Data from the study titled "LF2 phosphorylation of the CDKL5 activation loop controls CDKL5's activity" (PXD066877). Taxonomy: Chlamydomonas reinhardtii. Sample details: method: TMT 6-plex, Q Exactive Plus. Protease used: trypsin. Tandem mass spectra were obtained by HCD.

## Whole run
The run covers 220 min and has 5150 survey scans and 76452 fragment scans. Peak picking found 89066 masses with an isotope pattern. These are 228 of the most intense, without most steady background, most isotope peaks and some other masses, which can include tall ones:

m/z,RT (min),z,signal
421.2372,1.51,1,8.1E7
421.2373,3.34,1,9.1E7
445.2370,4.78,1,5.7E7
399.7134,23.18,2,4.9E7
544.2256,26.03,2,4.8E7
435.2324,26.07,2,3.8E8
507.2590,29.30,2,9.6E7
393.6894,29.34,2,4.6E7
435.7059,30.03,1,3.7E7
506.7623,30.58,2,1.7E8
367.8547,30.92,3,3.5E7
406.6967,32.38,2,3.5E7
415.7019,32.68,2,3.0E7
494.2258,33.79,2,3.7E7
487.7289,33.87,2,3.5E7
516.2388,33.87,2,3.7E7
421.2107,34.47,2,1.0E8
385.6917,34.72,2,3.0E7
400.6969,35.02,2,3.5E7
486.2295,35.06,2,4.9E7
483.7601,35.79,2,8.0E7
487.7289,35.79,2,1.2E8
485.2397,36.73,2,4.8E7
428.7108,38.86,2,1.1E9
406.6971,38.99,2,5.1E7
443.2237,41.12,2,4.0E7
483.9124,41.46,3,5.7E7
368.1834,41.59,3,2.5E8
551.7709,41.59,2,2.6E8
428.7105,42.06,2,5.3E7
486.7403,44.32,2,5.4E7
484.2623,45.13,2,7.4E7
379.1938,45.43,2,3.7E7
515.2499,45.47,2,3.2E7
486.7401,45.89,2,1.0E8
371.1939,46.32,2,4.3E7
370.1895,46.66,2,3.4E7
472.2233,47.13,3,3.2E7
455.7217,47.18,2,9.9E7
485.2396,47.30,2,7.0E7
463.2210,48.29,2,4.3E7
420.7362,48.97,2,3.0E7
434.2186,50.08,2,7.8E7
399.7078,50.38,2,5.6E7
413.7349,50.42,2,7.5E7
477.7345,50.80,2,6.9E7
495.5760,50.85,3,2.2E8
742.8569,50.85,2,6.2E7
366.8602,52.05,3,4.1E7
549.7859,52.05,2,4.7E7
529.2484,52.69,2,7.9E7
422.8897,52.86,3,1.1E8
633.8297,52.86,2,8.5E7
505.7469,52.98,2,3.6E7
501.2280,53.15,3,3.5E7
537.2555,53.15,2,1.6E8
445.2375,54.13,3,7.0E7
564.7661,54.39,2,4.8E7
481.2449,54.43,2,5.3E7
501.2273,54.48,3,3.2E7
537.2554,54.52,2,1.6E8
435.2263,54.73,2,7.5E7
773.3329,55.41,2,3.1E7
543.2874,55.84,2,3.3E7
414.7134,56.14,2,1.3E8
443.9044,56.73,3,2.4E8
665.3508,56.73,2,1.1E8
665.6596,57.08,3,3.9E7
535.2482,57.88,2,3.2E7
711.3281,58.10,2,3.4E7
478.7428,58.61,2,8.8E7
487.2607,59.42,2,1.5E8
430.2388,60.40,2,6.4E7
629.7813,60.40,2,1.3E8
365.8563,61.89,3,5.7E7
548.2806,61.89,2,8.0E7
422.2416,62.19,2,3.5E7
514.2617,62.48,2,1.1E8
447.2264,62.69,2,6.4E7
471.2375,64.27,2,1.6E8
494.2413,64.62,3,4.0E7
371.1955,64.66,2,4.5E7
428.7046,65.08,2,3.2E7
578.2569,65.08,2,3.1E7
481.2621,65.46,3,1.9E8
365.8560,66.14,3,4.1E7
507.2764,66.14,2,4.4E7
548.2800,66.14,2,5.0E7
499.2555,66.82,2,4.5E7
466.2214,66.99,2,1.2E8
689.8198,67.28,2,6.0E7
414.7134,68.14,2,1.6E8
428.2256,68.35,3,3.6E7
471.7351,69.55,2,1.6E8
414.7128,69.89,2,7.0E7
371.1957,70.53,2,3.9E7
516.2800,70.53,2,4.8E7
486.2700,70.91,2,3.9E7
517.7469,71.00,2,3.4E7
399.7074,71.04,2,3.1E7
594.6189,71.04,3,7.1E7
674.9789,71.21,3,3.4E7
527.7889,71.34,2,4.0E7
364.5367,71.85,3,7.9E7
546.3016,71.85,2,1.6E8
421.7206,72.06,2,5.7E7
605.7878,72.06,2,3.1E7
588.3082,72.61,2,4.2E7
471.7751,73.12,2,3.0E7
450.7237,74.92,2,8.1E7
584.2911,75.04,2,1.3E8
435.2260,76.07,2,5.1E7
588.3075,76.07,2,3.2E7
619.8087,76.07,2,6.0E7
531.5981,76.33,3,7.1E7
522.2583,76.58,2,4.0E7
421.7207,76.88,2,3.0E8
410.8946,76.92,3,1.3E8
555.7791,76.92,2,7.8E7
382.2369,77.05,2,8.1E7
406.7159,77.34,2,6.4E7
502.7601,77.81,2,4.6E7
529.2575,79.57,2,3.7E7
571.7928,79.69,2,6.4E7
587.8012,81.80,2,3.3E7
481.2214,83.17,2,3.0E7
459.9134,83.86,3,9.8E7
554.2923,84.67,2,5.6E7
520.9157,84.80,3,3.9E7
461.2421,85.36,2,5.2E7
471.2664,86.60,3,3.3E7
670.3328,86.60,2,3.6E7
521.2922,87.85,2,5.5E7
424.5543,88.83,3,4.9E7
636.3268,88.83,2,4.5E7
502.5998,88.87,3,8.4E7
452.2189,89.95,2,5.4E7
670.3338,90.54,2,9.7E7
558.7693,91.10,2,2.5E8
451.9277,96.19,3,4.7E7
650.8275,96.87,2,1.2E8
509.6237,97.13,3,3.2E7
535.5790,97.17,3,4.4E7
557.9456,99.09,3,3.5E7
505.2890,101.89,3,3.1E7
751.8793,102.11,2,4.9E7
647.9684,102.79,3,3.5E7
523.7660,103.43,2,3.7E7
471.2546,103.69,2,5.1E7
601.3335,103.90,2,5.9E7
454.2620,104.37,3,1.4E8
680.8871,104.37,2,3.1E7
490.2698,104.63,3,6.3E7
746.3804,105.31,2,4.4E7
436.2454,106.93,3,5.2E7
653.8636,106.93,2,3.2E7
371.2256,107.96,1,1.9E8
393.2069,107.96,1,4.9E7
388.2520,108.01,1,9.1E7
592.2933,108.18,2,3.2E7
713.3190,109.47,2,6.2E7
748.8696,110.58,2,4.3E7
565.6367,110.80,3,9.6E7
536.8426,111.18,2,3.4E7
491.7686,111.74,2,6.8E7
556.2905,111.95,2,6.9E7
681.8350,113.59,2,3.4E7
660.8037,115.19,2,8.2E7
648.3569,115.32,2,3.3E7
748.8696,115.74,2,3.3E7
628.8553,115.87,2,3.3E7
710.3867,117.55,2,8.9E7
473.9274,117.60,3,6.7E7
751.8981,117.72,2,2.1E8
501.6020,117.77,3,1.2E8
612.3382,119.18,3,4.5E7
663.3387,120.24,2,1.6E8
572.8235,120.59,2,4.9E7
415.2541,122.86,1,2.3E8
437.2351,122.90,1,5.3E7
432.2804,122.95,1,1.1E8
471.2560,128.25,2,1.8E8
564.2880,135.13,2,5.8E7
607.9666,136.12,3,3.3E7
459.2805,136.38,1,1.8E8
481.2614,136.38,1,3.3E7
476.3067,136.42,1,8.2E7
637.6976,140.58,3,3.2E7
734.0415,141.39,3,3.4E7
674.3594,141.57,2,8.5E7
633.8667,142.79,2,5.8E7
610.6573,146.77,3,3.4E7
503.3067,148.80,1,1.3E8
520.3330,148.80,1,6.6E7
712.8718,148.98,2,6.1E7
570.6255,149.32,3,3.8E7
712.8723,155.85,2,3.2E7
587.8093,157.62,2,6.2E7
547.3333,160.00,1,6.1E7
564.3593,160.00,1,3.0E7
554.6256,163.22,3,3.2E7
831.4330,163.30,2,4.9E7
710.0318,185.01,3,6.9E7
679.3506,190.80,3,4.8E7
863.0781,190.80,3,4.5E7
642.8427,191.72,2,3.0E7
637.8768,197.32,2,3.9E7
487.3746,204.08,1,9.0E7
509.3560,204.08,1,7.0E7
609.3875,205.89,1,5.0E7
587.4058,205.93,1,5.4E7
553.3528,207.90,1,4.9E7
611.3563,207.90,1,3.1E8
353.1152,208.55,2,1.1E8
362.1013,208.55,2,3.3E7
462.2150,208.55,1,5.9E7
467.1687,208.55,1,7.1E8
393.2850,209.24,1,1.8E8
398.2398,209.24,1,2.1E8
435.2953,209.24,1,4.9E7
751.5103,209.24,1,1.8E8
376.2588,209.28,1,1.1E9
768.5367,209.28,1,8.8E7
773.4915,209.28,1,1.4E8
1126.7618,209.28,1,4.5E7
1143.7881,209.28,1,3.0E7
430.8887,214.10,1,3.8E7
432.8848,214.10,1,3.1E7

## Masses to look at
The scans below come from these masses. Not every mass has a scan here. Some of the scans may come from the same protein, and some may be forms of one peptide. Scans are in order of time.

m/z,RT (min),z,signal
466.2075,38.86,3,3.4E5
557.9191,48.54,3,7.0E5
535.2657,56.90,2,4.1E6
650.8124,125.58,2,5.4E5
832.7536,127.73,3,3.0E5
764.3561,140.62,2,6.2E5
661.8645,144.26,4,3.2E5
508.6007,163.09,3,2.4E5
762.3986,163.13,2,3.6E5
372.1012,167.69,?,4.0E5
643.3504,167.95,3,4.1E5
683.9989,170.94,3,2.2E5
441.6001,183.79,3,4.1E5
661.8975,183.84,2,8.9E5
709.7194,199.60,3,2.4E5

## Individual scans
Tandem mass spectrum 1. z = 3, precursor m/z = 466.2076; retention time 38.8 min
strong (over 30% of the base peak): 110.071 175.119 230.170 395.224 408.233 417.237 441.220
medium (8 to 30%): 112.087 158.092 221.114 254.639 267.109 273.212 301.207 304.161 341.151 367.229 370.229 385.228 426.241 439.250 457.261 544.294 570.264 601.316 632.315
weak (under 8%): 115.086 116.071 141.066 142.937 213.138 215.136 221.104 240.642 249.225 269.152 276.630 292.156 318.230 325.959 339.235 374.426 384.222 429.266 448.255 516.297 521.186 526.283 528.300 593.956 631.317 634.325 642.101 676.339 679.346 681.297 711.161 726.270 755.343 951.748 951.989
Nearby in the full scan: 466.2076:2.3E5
Peptide candidates:
  (tmt)-AS(ph)SSGQEHER (low, 60%)
  (tmt)-ASS(ph)SGQEHER (very low, 25%)
  (tmt)-ASSS(ph)GQEHER (very low, 15%)
These differ only in where the modification sits.
Matched peaks under the best match: y1 = 175.119; cleaved tag = 230.170; Imm-H = 110.071; y3 = 441.220; y1-17 = 158.092; b1 = 301.207; y2 = 304.161; b3-98 = 457.261; y3^2 = 221.114; y4 = 570.264; b5-98 = 601.316; a1 = 273.212; b4-98 = 544.294; y5-17^2 = 341.151; b2-98 = 370.229; Imm-R-17 = 112.087; int EH = 267.109; y5-17 = 681.297; y6 = 755.343; y4-18^2 = 276.630

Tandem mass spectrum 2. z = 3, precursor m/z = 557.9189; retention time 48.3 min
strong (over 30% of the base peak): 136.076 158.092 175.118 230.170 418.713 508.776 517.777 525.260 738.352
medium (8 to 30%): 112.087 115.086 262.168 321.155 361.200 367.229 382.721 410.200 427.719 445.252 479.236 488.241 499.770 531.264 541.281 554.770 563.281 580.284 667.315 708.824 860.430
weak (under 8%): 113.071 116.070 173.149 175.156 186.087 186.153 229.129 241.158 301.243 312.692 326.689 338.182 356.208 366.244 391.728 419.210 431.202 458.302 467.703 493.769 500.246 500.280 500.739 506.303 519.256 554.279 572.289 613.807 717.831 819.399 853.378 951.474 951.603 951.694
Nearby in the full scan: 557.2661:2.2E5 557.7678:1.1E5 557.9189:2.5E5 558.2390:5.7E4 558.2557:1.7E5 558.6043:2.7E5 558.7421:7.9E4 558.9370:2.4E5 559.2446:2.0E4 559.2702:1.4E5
Peptide candidates:
  (tmt)-HRES(ph)DASGGQYR (high, 99%)
Matched peaks: y1 = 175.118; cleaved tag = 230.170; b5-98^2 = 418.713; y7 = 738.352; precursor-98^3 = 525.260; y1-17 = 158.092; Imm-Y = 136.076; y6 = 667.315; y5 = 580.284; b4-98^2 = 361.200; y2-17 = 321.155; Imm-R-17 = 112.087; b1 = 367.229; b2^2 = 262.168; b9-98^2 = 554.770; y2 = 338.182; y8 = 853.378; b3^2 = 326.689; b2-17 = 506.303; b5^2 = 467.703; int GQ = 186.087

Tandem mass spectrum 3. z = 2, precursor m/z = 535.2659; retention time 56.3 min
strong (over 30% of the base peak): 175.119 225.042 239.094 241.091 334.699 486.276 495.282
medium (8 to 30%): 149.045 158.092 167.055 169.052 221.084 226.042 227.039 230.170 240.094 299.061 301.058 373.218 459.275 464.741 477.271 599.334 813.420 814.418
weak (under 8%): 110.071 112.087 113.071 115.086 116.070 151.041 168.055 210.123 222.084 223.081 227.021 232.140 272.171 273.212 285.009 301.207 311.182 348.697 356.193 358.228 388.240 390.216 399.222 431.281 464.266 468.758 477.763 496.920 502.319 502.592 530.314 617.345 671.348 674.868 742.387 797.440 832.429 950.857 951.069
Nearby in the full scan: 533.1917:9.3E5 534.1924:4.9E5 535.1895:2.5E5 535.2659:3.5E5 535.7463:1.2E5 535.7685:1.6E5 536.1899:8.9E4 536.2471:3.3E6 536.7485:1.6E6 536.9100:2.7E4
Peptide candidates:
  (tmt)-ASAAS(ph)PTR (high, 99%)
Matched peaks: precursor-98^2 = 486.276; y1 = 175.119; cleaved tag = 230.170; b5-98 = 599.334; y3 = 373.218; b3 = 459.275; y1-17 = 158.092; b1 = 301.207; Imm-R-17 = 112.087; b2 = 388.240; b4 = 530.314; y7-98 = 671.348; a1 = 273.212; y3-17 = 356.193; a3 = 431.281; b7-98 = 797.440; a4 = 502.319

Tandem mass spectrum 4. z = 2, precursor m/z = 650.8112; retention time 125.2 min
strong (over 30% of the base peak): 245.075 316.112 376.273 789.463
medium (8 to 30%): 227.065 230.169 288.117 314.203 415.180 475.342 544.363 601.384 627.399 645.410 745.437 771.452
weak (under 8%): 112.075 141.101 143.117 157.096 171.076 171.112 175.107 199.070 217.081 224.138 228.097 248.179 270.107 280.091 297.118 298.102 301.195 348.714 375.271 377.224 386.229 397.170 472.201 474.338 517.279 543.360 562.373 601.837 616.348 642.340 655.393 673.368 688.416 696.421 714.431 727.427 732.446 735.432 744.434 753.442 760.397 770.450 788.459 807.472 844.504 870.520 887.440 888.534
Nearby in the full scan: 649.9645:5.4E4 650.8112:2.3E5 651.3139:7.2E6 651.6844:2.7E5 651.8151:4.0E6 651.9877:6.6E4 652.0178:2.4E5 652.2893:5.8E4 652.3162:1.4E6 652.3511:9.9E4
Peptide candidates: no confident match

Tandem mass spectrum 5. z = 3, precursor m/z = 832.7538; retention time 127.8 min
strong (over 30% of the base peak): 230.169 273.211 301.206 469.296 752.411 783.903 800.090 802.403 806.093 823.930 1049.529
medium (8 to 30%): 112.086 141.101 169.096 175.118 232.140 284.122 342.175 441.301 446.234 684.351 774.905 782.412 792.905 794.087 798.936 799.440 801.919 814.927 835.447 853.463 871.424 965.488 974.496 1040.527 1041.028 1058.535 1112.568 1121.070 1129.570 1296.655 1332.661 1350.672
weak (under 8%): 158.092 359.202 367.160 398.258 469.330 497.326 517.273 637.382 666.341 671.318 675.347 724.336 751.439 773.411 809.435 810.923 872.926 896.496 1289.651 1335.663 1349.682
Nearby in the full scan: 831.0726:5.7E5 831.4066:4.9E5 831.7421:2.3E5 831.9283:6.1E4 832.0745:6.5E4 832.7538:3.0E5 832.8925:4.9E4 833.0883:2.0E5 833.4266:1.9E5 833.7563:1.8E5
Peptide candidates:
  (tmt)-APAPADTPVPAGPRS(ph)PSTASPSR (high, 98%)
Matched peaks: cleaved tag = 230.169; b1 = 301.206; y8 = 802.403; y17-98^2 = 823.930; a1 = 273.211; precursor-98^3 = 800.090; b6 = 752.411; b3 = 469.296; y22-98^2 = 1049.529; y1 = 175.118; y20-98^2 = 965.488; int PAD = 284.122; b7 = 853.463; y3-17 = 342.175; b15-98^2 M+1 = 799.440; int PA = 169.096; int PA-28 = 141.101; a3 = 441.301; b15-98^2 = 798.936; b7-18 = 835.447; Imm-R-17 = 112.086; y9-98 = 871.424; b22-98^2 = 1112.568; y4 = 446.234; y14^2 = 724.336; b2 = 398.258; y17^2 = 872.926; y3 = 359.202; y5 = 517.273; y1-17 = 158.092; y14-98^2 = 675.347; b5 = 637.382; y16-98^2 = 773.411; y14-98 = 1349.682

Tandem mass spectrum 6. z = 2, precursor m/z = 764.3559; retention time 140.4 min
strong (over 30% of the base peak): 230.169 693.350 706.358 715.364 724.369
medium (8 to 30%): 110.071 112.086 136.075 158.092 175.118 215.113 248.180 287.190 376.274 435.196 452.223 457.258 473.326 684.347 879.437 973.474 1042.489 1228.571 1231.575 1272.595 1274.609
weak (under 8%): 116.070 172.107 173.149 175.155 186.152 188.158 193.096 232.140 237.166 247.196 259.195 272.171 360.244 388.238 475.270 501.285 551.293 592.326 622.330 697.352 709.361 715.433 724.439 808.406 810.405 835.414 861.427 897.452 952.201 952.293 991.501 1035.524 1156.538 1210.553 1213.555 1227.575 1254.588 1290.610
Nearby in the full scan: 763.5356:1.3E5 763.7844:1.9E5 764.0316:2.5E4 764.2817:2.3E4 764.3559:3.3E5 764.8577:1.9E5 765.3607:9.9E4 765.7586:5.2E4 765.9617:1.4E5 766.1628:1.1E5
Peptide candidates:
  (tmt)-GTS(ph)YTSAVGYGR (fairly high, 95%)
Matched peaks: precursor-98^2 = 715.364; cleaved tag = 230.169; y1 = 175.118; Imm-Y = 136.075; b3-98 = 457.258; y1-17 = 158.092; Imm-R-17 = 112.086; y2-17 = 215.113; b7-98 = 879.437; y10-98 = 1042.489; y4-17 = 435.196; y9 = 973.474; y4 = 452.223; b1 = 287.190; y2 = 232.140; y7 = 709.361; a2 = 360.244; y8 = 810.405; y6 = 622.330; a1 = 259.195; b9-98 = 1035.524; b2 = 388.238; b6-98 = 808.406; y5 = 551.293

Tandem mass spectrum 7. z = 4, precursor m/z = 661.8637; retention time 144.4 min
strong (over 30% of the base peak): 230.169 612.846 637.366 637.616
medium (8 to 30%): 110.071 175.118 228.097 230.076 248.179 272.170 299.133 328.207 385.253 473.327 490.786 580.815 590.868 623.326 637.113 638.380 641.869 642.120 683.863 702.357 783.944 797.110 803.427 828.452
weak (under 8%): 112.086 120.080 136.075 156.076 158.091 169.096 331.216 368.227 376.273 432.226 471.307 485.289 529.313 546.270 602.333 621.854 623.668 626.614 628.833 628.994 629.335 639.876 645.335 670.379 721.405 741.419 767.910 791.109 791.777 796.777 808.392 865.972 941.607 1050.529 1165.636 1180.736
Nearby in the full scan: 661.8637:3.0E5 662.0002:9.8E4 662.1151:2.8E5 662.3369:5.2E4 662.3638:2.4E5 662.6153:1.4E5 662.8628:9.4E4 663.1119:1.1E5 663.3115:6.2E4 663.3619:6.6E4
Peptide candidates:
  (tmt)-TVS(ph)RPLDGGGAGSPAAAQK(tmt)PLR (medium, 75%)
  (tmt)-T(ph)VSRPLDGGGAGSPAAAQK(tmt)PLR (very low, 15%)
These differ only in where the modification sits.
Matched peaks under the best match: precursor-98^4 = 637.366; precursor-98^4 M+1 = 637.616; cleaved tag = 230.169; y1 = 175.118; b7-98^2 = 490.786; y15^2 = 783.944; b13-98^2 = 683.863; y9^2 = 590.868; b16-98^2 = 803.427; b4-98^2 = 328.207; y3 = 385.253; int DGG = 230.076; b15-98^2 = 767.910; y9 = 1180.736; y1-17 = 158.091; y6^2 = 471.307; b1 = 331.216; Imm-R-17 = 112.086; y3-17 = 368.227; y6 = 941.607

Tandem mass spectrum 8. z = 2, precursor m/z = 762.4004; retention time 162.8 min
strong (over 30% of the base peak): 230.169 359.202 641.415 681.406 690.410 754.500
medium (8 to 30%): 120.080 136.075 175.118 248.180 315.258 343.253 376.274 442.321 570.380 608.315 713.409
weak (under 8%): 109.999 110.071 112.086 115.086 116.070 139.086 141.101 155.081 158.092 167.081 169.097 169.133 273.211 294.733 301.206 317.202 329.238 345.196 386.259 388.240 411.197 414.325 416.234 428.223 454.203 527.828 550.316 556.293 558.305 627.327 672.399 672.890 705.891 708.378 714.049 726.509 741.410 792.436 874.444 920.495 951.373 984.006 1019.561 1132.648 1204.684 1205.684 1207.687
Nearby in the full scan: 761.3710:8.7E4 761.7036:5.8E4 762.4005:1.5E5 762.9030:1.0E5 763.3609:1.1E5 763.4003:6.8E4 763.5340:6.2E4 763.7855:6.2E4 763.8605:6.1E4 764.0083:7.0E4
Peptide candidates:
  (tmt)-LVQALPM(ox)S(ph)PSR (high, 98%)
Matched peaks: cleaved tag = 230.169; b5 = 754.500; b4 = 641.415; y3 = 359.202; y1 = 175.118; b1 = 343.253; b3 = 570.380; precursor-98^2 = 713.409; b2 = 442.321; a1 = 315.258; Imm-R-17 = 112.086; y4-98 = 428.223; y1-17 = 158.092; a2 = 414.325; a5 = 726.509

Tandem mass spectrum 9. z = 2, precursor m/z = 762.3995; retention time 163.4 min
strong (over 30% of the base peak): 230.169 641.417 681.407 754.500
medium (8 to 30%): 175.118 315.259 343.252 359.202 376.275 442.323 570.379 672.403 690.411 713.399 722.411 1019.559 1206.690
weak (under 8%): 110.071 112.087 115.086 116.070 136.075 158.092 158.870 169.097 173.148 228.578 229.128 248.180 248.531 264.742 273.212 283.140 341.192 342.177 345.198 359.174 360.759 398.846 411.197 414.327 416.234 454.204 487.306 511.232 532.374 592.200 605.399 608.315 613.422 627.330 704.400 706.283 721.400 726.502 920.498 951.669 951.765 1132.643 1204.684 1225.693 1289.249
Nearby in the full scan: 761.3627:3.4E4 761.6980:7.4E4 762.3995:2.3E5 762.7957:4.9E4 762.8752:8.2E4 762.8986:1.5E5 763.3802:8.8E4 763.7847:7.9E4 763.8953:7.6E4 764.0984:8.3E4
Same precursor as scan 8. The peaks in common include that scan's b1, b2, b3, b4, b5, y1 and y3.
Peptide candidates:
  (tmt)-LVQALPM(ox)S(ph)PSR (high, 99%)
Matched peaks: cleaved tag = 230.169; b5 = 754.500; b4 = 641.417; y1 = 175.118; y3 = 359.202; b1 = 343.252; b3 = 570.379; precursor-98^2 = 713.399; a1 = 315.259; b2 = 442.323; a2 = 414.327; a4 = 613.422; y1-17 = 158.092; a5 = 726.502; Imm-R-17 = 112.087; y3-18 = 341.192; y3-17 = 342.177

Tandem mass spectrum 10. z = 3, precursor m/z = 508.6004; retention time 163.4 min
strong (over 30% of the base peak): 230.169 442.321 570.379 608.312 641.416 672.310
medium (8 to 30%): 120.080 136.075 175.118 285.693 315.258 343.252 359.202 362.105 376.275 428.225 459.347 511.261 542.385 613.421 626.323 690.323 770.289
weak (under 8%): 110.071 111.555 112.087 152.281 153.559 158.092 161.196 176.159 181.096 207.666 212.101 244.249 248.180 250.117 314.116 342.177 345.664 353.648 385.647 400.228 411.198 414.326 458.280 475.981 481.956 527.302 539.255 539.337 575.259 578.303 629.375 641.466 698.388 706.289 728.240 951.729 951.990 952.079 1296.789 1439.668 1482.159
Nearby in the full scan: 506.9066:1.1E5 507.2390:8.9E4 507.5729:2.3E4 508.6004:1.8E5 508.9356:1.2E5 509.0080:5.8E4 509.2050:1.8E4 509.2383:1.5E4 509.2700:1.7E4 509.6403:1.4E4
Same neutral mass as scan 9, in a different charge state and at about the same time. Shared peaks include that scan's b1, b2, b3, b4, y1 and y3.
Peptide candidates:
  (tmt)-LVQALPM(ox)S(ph)PSR (high, 99%)
Matched peaks: b3 = 570.379; b4 = 641.416; b2 = 442.321; y6-98 = 672.310; cleaved tag = 230.169; y3 = 359.202; b1 = 343.252; y1 = 175.118; y4-98 = 428.225; a4 = 613.421; a3 = 542.385; a1 = 315.258; y6 = 770.289; y6-64 = 706.289; y6^2 = 385.647; y5-98 = 575.259; y1-17 = 158.092; a2 = 414.326; y6-64^2 = 353.648; Imm-R-17 = 112.087; y3-17 = 342.177

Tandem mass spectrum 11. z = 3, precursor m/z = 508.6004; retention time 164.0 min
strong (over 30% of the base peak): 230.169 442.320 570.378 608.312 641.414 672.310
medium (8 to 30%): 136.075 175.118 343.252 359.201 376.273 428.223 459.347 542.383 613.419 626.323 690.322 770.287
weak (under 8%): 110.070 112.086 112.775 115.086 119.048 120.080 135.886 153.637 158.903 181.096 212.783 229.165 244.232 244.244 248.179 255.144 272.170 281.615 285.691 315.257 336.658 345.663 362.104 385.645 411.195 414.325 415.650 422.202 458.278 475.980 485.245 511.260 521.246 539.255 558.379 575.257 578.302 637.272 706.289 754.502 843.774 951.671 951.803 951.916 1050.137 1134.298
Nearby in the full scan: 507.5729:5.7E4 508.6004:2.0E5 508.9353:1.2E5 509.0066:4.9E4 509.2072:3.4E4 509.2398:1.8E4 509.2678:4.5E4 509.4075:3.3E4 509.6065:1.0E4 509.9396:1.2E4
The same precursor as scan 10. The peaks in common include that scan's b1, b2, b3, b4, y1, y3, y6 and y6^2.
Peptide candidates:
  (tmt)-LVQALPM(ox)S(ph)PSR (fairly high, 95%)
Matched peaks: b3 = 570.378; b4 = 641.414; b2 = 442.320; y6-98 = 672.310; cleaved tag = 230.169; y3 = 359.201; b1 = 343.252; a4 = 613.419; y1 = 175.118; y4-98 = 428.223; y6 = 770.287; a3 = 542.383; y6-64 = 706.289; a2 = 414.325; a1 = 315.257; Imm-R-17 = 112.086; y6-98^2 = 336.658; y5-98 = 575.257; y6^2 = 385.645; b5 = 754.502

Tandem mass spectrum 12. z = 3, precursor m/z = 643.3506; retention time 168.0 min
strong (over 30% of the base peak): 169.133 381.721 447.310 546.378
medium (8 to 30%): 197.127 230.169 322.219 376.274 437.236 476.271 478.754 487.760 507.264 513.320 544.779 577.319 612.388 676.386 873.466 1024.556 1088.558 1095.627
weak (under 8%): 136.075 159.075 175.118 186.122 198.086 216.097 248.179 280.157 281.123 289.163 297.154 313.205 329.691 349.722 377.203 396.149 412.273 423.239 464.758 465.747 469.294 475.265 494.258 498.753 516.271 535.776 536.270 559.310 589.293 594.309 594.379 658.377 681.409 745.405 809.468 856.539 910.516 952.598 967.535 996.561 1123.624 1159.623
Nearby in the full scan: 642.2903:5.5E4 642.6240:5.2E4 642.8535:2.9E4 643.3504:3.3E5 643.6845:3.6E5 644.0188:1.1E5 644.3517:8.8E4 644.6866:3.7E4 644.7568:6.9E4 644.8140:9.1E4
Peptide candidates:
  (tmt)-M(ox)VTVS(ph)QTGGVPVAK(tmt) (fairly high, 95%)
Matched peaks: y2 = 447.310; int VP-28 = 169.133; y3 = 546.378; cleaved tag = 230.169; y1 = 376.274; y4^2 = 322.219; b3 = 577.319; int VP = 197.127; b4 = 676.386; b6-98 = 873.466; b2 = 476.271; b9-98 = 1088.558; b3-64 = 513.320; b4-64 = 612.388; b5-98 = 745.405; int TGG = 216.097; b2-64 = 412.273; b1 = 377.203; b4-18 = 658.377; int TG = 159.075; b3-18 = 559.310; y7 = 856.539; int TGG-18 = 198.086

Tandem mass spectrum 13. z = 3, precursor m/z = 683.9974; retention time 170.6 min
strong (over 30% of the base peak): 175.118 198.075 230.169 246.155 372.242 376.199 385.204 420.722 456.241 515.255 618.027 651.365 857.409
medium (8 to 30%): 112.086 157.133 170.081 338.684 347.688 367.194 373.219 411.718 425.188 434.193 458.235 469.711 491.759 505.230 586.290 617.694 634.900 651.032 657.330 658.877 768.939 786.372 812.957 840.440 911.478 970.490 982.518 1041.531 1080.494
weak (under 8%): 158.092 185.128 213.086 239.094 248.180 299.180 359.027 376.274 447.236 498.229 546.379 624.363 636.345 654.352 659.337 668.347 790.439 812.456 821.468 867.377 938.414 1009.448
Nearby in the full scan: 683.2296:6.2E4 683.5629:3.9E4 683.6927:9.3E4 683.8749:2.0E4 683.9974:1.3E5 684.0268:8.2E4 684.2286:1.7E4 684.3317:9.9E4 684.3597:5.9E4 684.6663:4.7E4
Peptide candidates:
  (tmt)-AAPS(ph)SSGAAALAEAAGPDAR (low, 50%)
  (tmt)-AAPSS(ph)SGAAALAEAAGPDAR (very low, 35%)
  (tmt)-AAPSSS(ph)GAAALAEAAGPDAR (very low, 10%)
These differ only in where the modification sits.
Matched peaks under the best match: y2 = 246.155; y1 = 175.118; cleaved tag = 230.169; int ALAE = 385.204; y5 = 515.255; y9 = 857.409; b2 = 372.242; y8 = 786.372; y6 = 586.290; y7 = 657.330; b9-98 = 911.478; b10-98 = 982.518; b10 = 1080.494; y11 = 1041.531; Imm-R-17 = 112.086; y10 = 970.490; b8-98 = 840.440; y4 = 458.235; b9 = 1009.448; y5-17 = 498.229; b8 = 938.414; y1-17 = 158.092; b7 = 867.377

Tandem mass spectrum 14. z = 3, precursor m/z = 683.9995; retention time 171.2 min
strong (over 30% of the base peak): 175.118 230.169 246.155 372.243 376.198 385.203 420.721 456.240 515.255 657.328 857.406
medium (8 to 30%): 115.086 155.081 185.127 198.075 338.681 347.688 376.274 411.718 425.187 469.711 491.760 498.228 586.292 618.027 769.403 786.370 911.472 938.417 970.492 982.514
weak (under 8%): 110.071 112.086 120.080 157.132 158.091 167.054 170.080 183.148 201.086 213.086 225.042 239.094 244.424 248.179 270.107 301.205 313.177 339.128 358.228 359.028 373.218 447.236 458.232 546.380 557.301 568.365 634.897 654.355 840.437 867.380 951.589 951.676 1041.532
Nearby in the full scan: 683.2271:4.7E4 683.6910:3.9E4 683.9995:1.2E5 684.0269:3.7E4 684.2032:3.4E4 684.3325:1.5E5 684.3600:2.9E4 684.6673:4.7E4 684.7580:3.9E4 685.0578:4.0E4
Peptide candidates:
  (tmt)-AAPS(ph)SSGAAALAEAAGPDAR (low, 55%)
  (tmt)-AAPSS(ph)SGAAALAEAAGPDAR (very low, 35%)
  (tmt)-AAPSSS(ph)GAAALAEAAGPDAR (very low, 5%)
These differ only in where the modification sits.
Matched peaks under the best match: y2 = 246.155; y1 = 175.118; cleaved tag = 230.169; b2 = 372.243; int ALAE = 385.203; y5 = 515.255; y9 = 857.406; y7 = 657.328; y6 = 586.292; y8 = 786.370; b10-98 = 982.514; y10 = 970.492; b7-98 = 769.403; int AL = 185.127; b9-98 = 911.472; int GP = 155.081; b8 = 938.417; y5-17 = 498.228; b7 = 867.380; int PD = 213.086; b8-98 = 840.437; int GPD = 270.107; int AE = 201.086; int AL-28 = 157.132; y11 = 1041.532; y1-17 = 158.091; b1 = 301.205; Imm-R-17 = 112.086; y4 = 458.232

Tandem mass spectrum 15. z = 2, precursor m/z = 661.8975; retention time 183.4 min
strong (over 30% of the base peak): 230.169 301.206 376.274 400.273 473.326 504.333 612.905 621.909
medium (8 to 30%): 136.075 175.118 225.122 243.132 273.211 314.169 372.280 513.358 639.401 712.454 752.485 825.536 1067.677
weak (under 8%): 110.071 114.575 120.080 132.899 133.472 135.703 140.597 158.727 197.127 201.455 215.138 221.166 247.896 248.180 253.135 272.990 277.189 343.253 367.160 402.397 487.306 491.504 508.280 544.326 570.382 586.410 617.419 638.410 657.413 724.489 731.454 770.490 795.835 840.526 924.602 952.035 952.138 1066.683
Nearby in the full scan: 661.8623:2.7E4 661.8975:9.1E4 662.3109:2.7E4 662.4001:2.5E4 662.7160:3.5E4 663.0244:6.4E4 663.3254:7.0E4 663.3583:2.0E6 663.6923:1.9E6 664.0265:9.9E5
Peptide candidates:
  (tmt)-AVIGS(ph)LPK(tmt) (high, 99%)
Matched peaks: cleaved tag = 230.169; precursor-98^2 = 612.905; y2 = 473.326; b2 = 400.273; b1 = 301.206; y1 = 376.274; a2 = 372.280; y6-98 = 825.536; b3 = 513.358; y5-98 = 712.454; b6-98 = 752.485; b5-98 = 639.401; a1 = 273.211; y3 = 586.410; y7-98 = 924.602; b4 = 570.382

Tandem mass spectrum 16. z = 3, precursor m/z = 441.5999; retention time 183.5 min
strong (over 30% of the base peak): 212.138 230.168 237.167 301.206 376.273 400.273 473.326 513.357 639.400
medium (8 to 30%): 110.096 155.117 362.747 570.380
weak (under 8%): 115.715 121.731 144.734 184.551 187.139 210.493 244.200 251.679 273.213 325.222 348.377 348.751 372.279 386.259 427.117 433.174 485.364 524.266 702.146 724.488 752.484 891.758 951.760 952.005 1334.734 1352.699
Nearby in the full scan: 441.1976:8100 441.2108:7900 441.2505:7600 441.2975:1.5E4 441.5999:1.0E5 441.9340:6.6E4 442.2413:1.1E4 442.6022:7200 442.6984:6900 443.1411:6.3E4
The same neutral mass as scan 15, at another charge and at about the same time. The peaks in common include scan 15's b1, b2, b3, b4, y1 and y2.
Peptide candidates:
  (tmt)-AVIGS(ph)LPK(tmt) (high, 99%)
Matched peaks: y2 = 473.326; b2 = 400.273; y1 = 376.273; b3 = 513.357; y2^2 = 237.167; b5-98 = 639.400; b1 = 301.206; cleaved tag = 230.168; b4 = 570.380; a2 = 372.279; a1 = 273.213; b6-98 = 752.484; a3 = 485.364

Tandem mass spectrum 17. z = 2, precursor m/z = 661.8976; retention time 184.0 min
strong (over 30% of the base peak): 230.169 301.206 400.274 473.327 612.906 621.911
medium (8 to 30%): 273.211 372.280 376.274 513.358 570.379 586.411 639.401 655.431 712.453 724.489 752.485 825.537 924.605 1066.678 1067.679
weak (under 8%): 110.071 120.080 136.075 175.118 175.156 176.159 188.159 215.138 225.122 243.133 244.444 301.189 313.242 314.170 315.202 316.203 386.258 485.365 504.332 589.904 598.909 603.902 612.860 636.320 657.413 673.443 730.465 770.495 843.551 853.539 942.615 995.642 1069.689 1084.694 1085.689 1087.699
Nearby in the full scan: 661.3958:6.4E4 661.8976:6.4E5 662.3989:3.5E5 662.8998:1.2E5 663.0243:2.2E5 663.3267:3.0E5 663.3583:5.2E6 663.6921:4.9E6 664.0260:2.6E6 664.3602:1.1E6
Same precursor as scan 15. The peaks in common include that scan's b1, b2, b3, b4, y1, y2 and y3.
Peptide candidates:
  (tmt)-AVIGS(ph)LPK(tmt) (high, 99%)
Matched peaks: precursor-98^2 = 612.906; y2 = 473.327; cleaved tag = 230.169; b2 = 400.274; b1 = 301.206; y5-98 = 712.453; b3 = 513.358; b5-98 = 639.401; b6-98 = 752.485; a1 = 273.211; y1 = 376.274; y6-98 = 825.537; a2 = 372.280; y4-98 = 655.431; b4 = 570.379; y3 = 586.411; y7-98 = 924.605; a3 = 485.365

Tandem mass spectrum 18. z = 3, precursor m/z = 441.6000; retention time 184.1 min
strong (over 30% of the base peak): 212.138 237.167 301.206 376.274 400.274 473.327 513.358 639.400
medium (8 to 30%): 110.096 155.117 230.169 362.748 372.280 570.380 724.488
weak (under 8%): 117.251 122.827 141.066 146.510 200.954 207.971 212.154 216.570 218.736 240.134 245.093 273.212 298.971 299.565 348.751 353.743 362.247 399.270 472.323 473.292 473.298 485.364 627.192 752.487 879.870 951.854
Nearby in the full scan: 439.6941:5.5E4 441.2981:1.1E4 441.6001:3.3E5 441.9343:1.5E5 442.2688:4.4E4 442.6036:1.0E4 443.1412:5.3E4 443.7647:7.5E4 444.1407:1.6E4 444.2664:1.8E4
The same precursor as scan 16. The peaks in common include that scan's b1, b2, b3, b4, y1, y2 and y2^2.
Peptide candidates:
  (tmt)-AVIGS(ph)LPK(tmt) (high, 99%)
Matched peaks: y2 = 473.327; b2 = 400.274; y1 = 376.274; y2^2 = 237.167; b3 = 513.358; b5-98 = 639.400; b1 = 301.206; cleaved tag = 230.169; b4 = 570.380; a2 = 372.280; a3 = 485.364; b6-98 = 752.487; a1 = 273.212

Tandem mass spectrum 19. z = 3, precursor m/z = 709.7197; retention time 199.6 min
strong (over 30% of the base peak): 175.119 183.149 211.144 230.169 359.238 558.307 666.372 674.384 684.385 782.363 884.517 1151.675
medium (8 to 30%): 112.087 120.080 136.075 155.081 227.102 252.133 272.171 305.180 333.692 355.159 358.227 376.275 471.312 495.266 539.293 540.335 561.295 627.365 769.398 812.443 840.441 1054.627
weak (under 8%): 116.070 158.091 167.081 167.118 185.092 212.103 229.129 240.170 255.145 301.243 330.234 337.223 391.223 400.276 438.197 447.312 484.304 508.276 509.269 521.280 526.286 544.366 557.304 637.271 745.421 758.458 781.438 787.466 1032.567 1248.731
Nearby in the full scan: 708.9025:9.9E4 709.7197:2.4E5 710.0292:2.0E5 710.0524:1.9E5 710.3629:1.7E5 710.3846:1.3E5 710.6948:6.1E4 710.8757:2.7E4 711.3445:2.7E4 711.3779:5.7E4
Peptide candidates:
  (tmt)-QLS(ph)SGPPPGLPLLSDLAR (medium, 80%)
  (tmt)-QLSS(ph)GPPPGLPLLSDLAR (very low, 20%)
These differ only in where the modification sits.
Matched peaks under the best match: b5-98 = 684.385; y8 = 884.517; cleaved tag = 230.169; int LP-28 = 183.149; y1 = 175.119; int LP = 211.144; y3 = 359.238; b5 = 782.363; y11 = 1151.675; y6 = 674.384; b1 = 358.227; int GPP = 252.133; b2 = 471.312; y5 = 561.295; b3-98 = 540.335; b4-98 = 627.365; int GP = 155.081; Imm-R-17 = 112.087; y10 = 1054.627; b9-98 = 1032.567; y7 = 787.466; y1-17 = 158.091; b6-98 = 781.438; a1 = 330.234; y12 = 1248.731; int PLLSD = 526.286; y2-17 = 229.129; y15^2 = 745.421

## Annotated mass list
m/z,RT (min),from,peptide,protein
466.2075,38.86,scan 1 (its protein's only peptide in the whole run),(tmt)-AS(ph)SSGQEHER (site uncertain),F-box domain-containing protein (A8JF78) (rests on one peptide)
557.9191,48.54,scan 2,(tmt)-HRES(ph)DASGGQYR,Uncharacterized protein (A0A2K3CQR7)
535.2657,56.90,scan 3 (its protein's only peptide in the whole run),(tmt)-ASAAS(ph)PTR,Uncharacterized protein (A0A2K3DCA3) (rests on one peptide)
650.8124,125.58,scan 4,unlabelled,-
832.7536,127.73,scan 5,(tmt)-APAPADTPVPAGPRS(ph)PSTASPSR,Uncharacterized protein (A0A2K3CQR7)
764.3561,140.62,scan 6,(tmt)-GTS(ph)YTSAVGYGR,Uncharacterized protein (A0A2K3CQR7)
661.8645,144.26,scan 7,(tmt)-TVS(ph)RPLDGGGAGSPAAAQK(tmt)PLR (site uncertain),Uncharacterized protein (A0A2K3CQR7)
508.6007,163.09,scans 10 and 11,(tmt)-LVQALPM(ox)S(ph)PSR,ATP-grasp domain-containing protein (A0A2K3D0I5)
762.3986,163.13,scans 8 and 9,(tmt)-LVQALPM(ox)S(ph)PSR,ATP-grasp domain-containing protein (A0A2K3D0I5)
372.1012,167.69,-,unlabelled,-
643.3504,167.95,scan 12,(tmt)-M(ox)VTVS(ph)QTGGVPVAK(tmt),Uncharacterized protein (A0A2K3CQR7)
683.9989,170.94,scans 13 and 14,(tmt)-AAPS(ph)SSGAAALAEAAGPDAR (site uncertain),Uncharacterized protein (A0A2K3CQR7)
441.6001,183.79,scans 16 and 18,(tmt)-AVIGS(ph)LPK(tmt),ATP-grasp domain-containing protein (A0A2K3D0I5)
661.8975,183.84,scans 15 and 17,(tmt)-AVIGS(ph)LPK(tmt),ATP-grasp domain-containing protein (A0A2K3D0I5)
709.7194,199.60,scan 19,(tmt)-QLS(ph)SGPPPGLPLLSDLAR (site uncertain),Uncharacterized protein (A0A2K3CQR7)

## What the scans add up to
- Scans 2, 5, 6, 7, 12, 13, 14 and 19: 7 peptides of Uncharacterized protein (CHLRE_17g727550v5, A0A2K3CQR7). These scans cover residues 129-140, 516-535, 765-790, 1302-1324, 1343-1364 and 1588-1605 of its 1905 residues.
- Scans 8, 9, 10, 11, 15, 16, 17 and 18: 2 peptides of ATP-grasp domain-containing protein (CHLRE_13g582800v5, A0A2K3D0I5). These scans cover residues 131-138 and 148-158 of its 625 residues.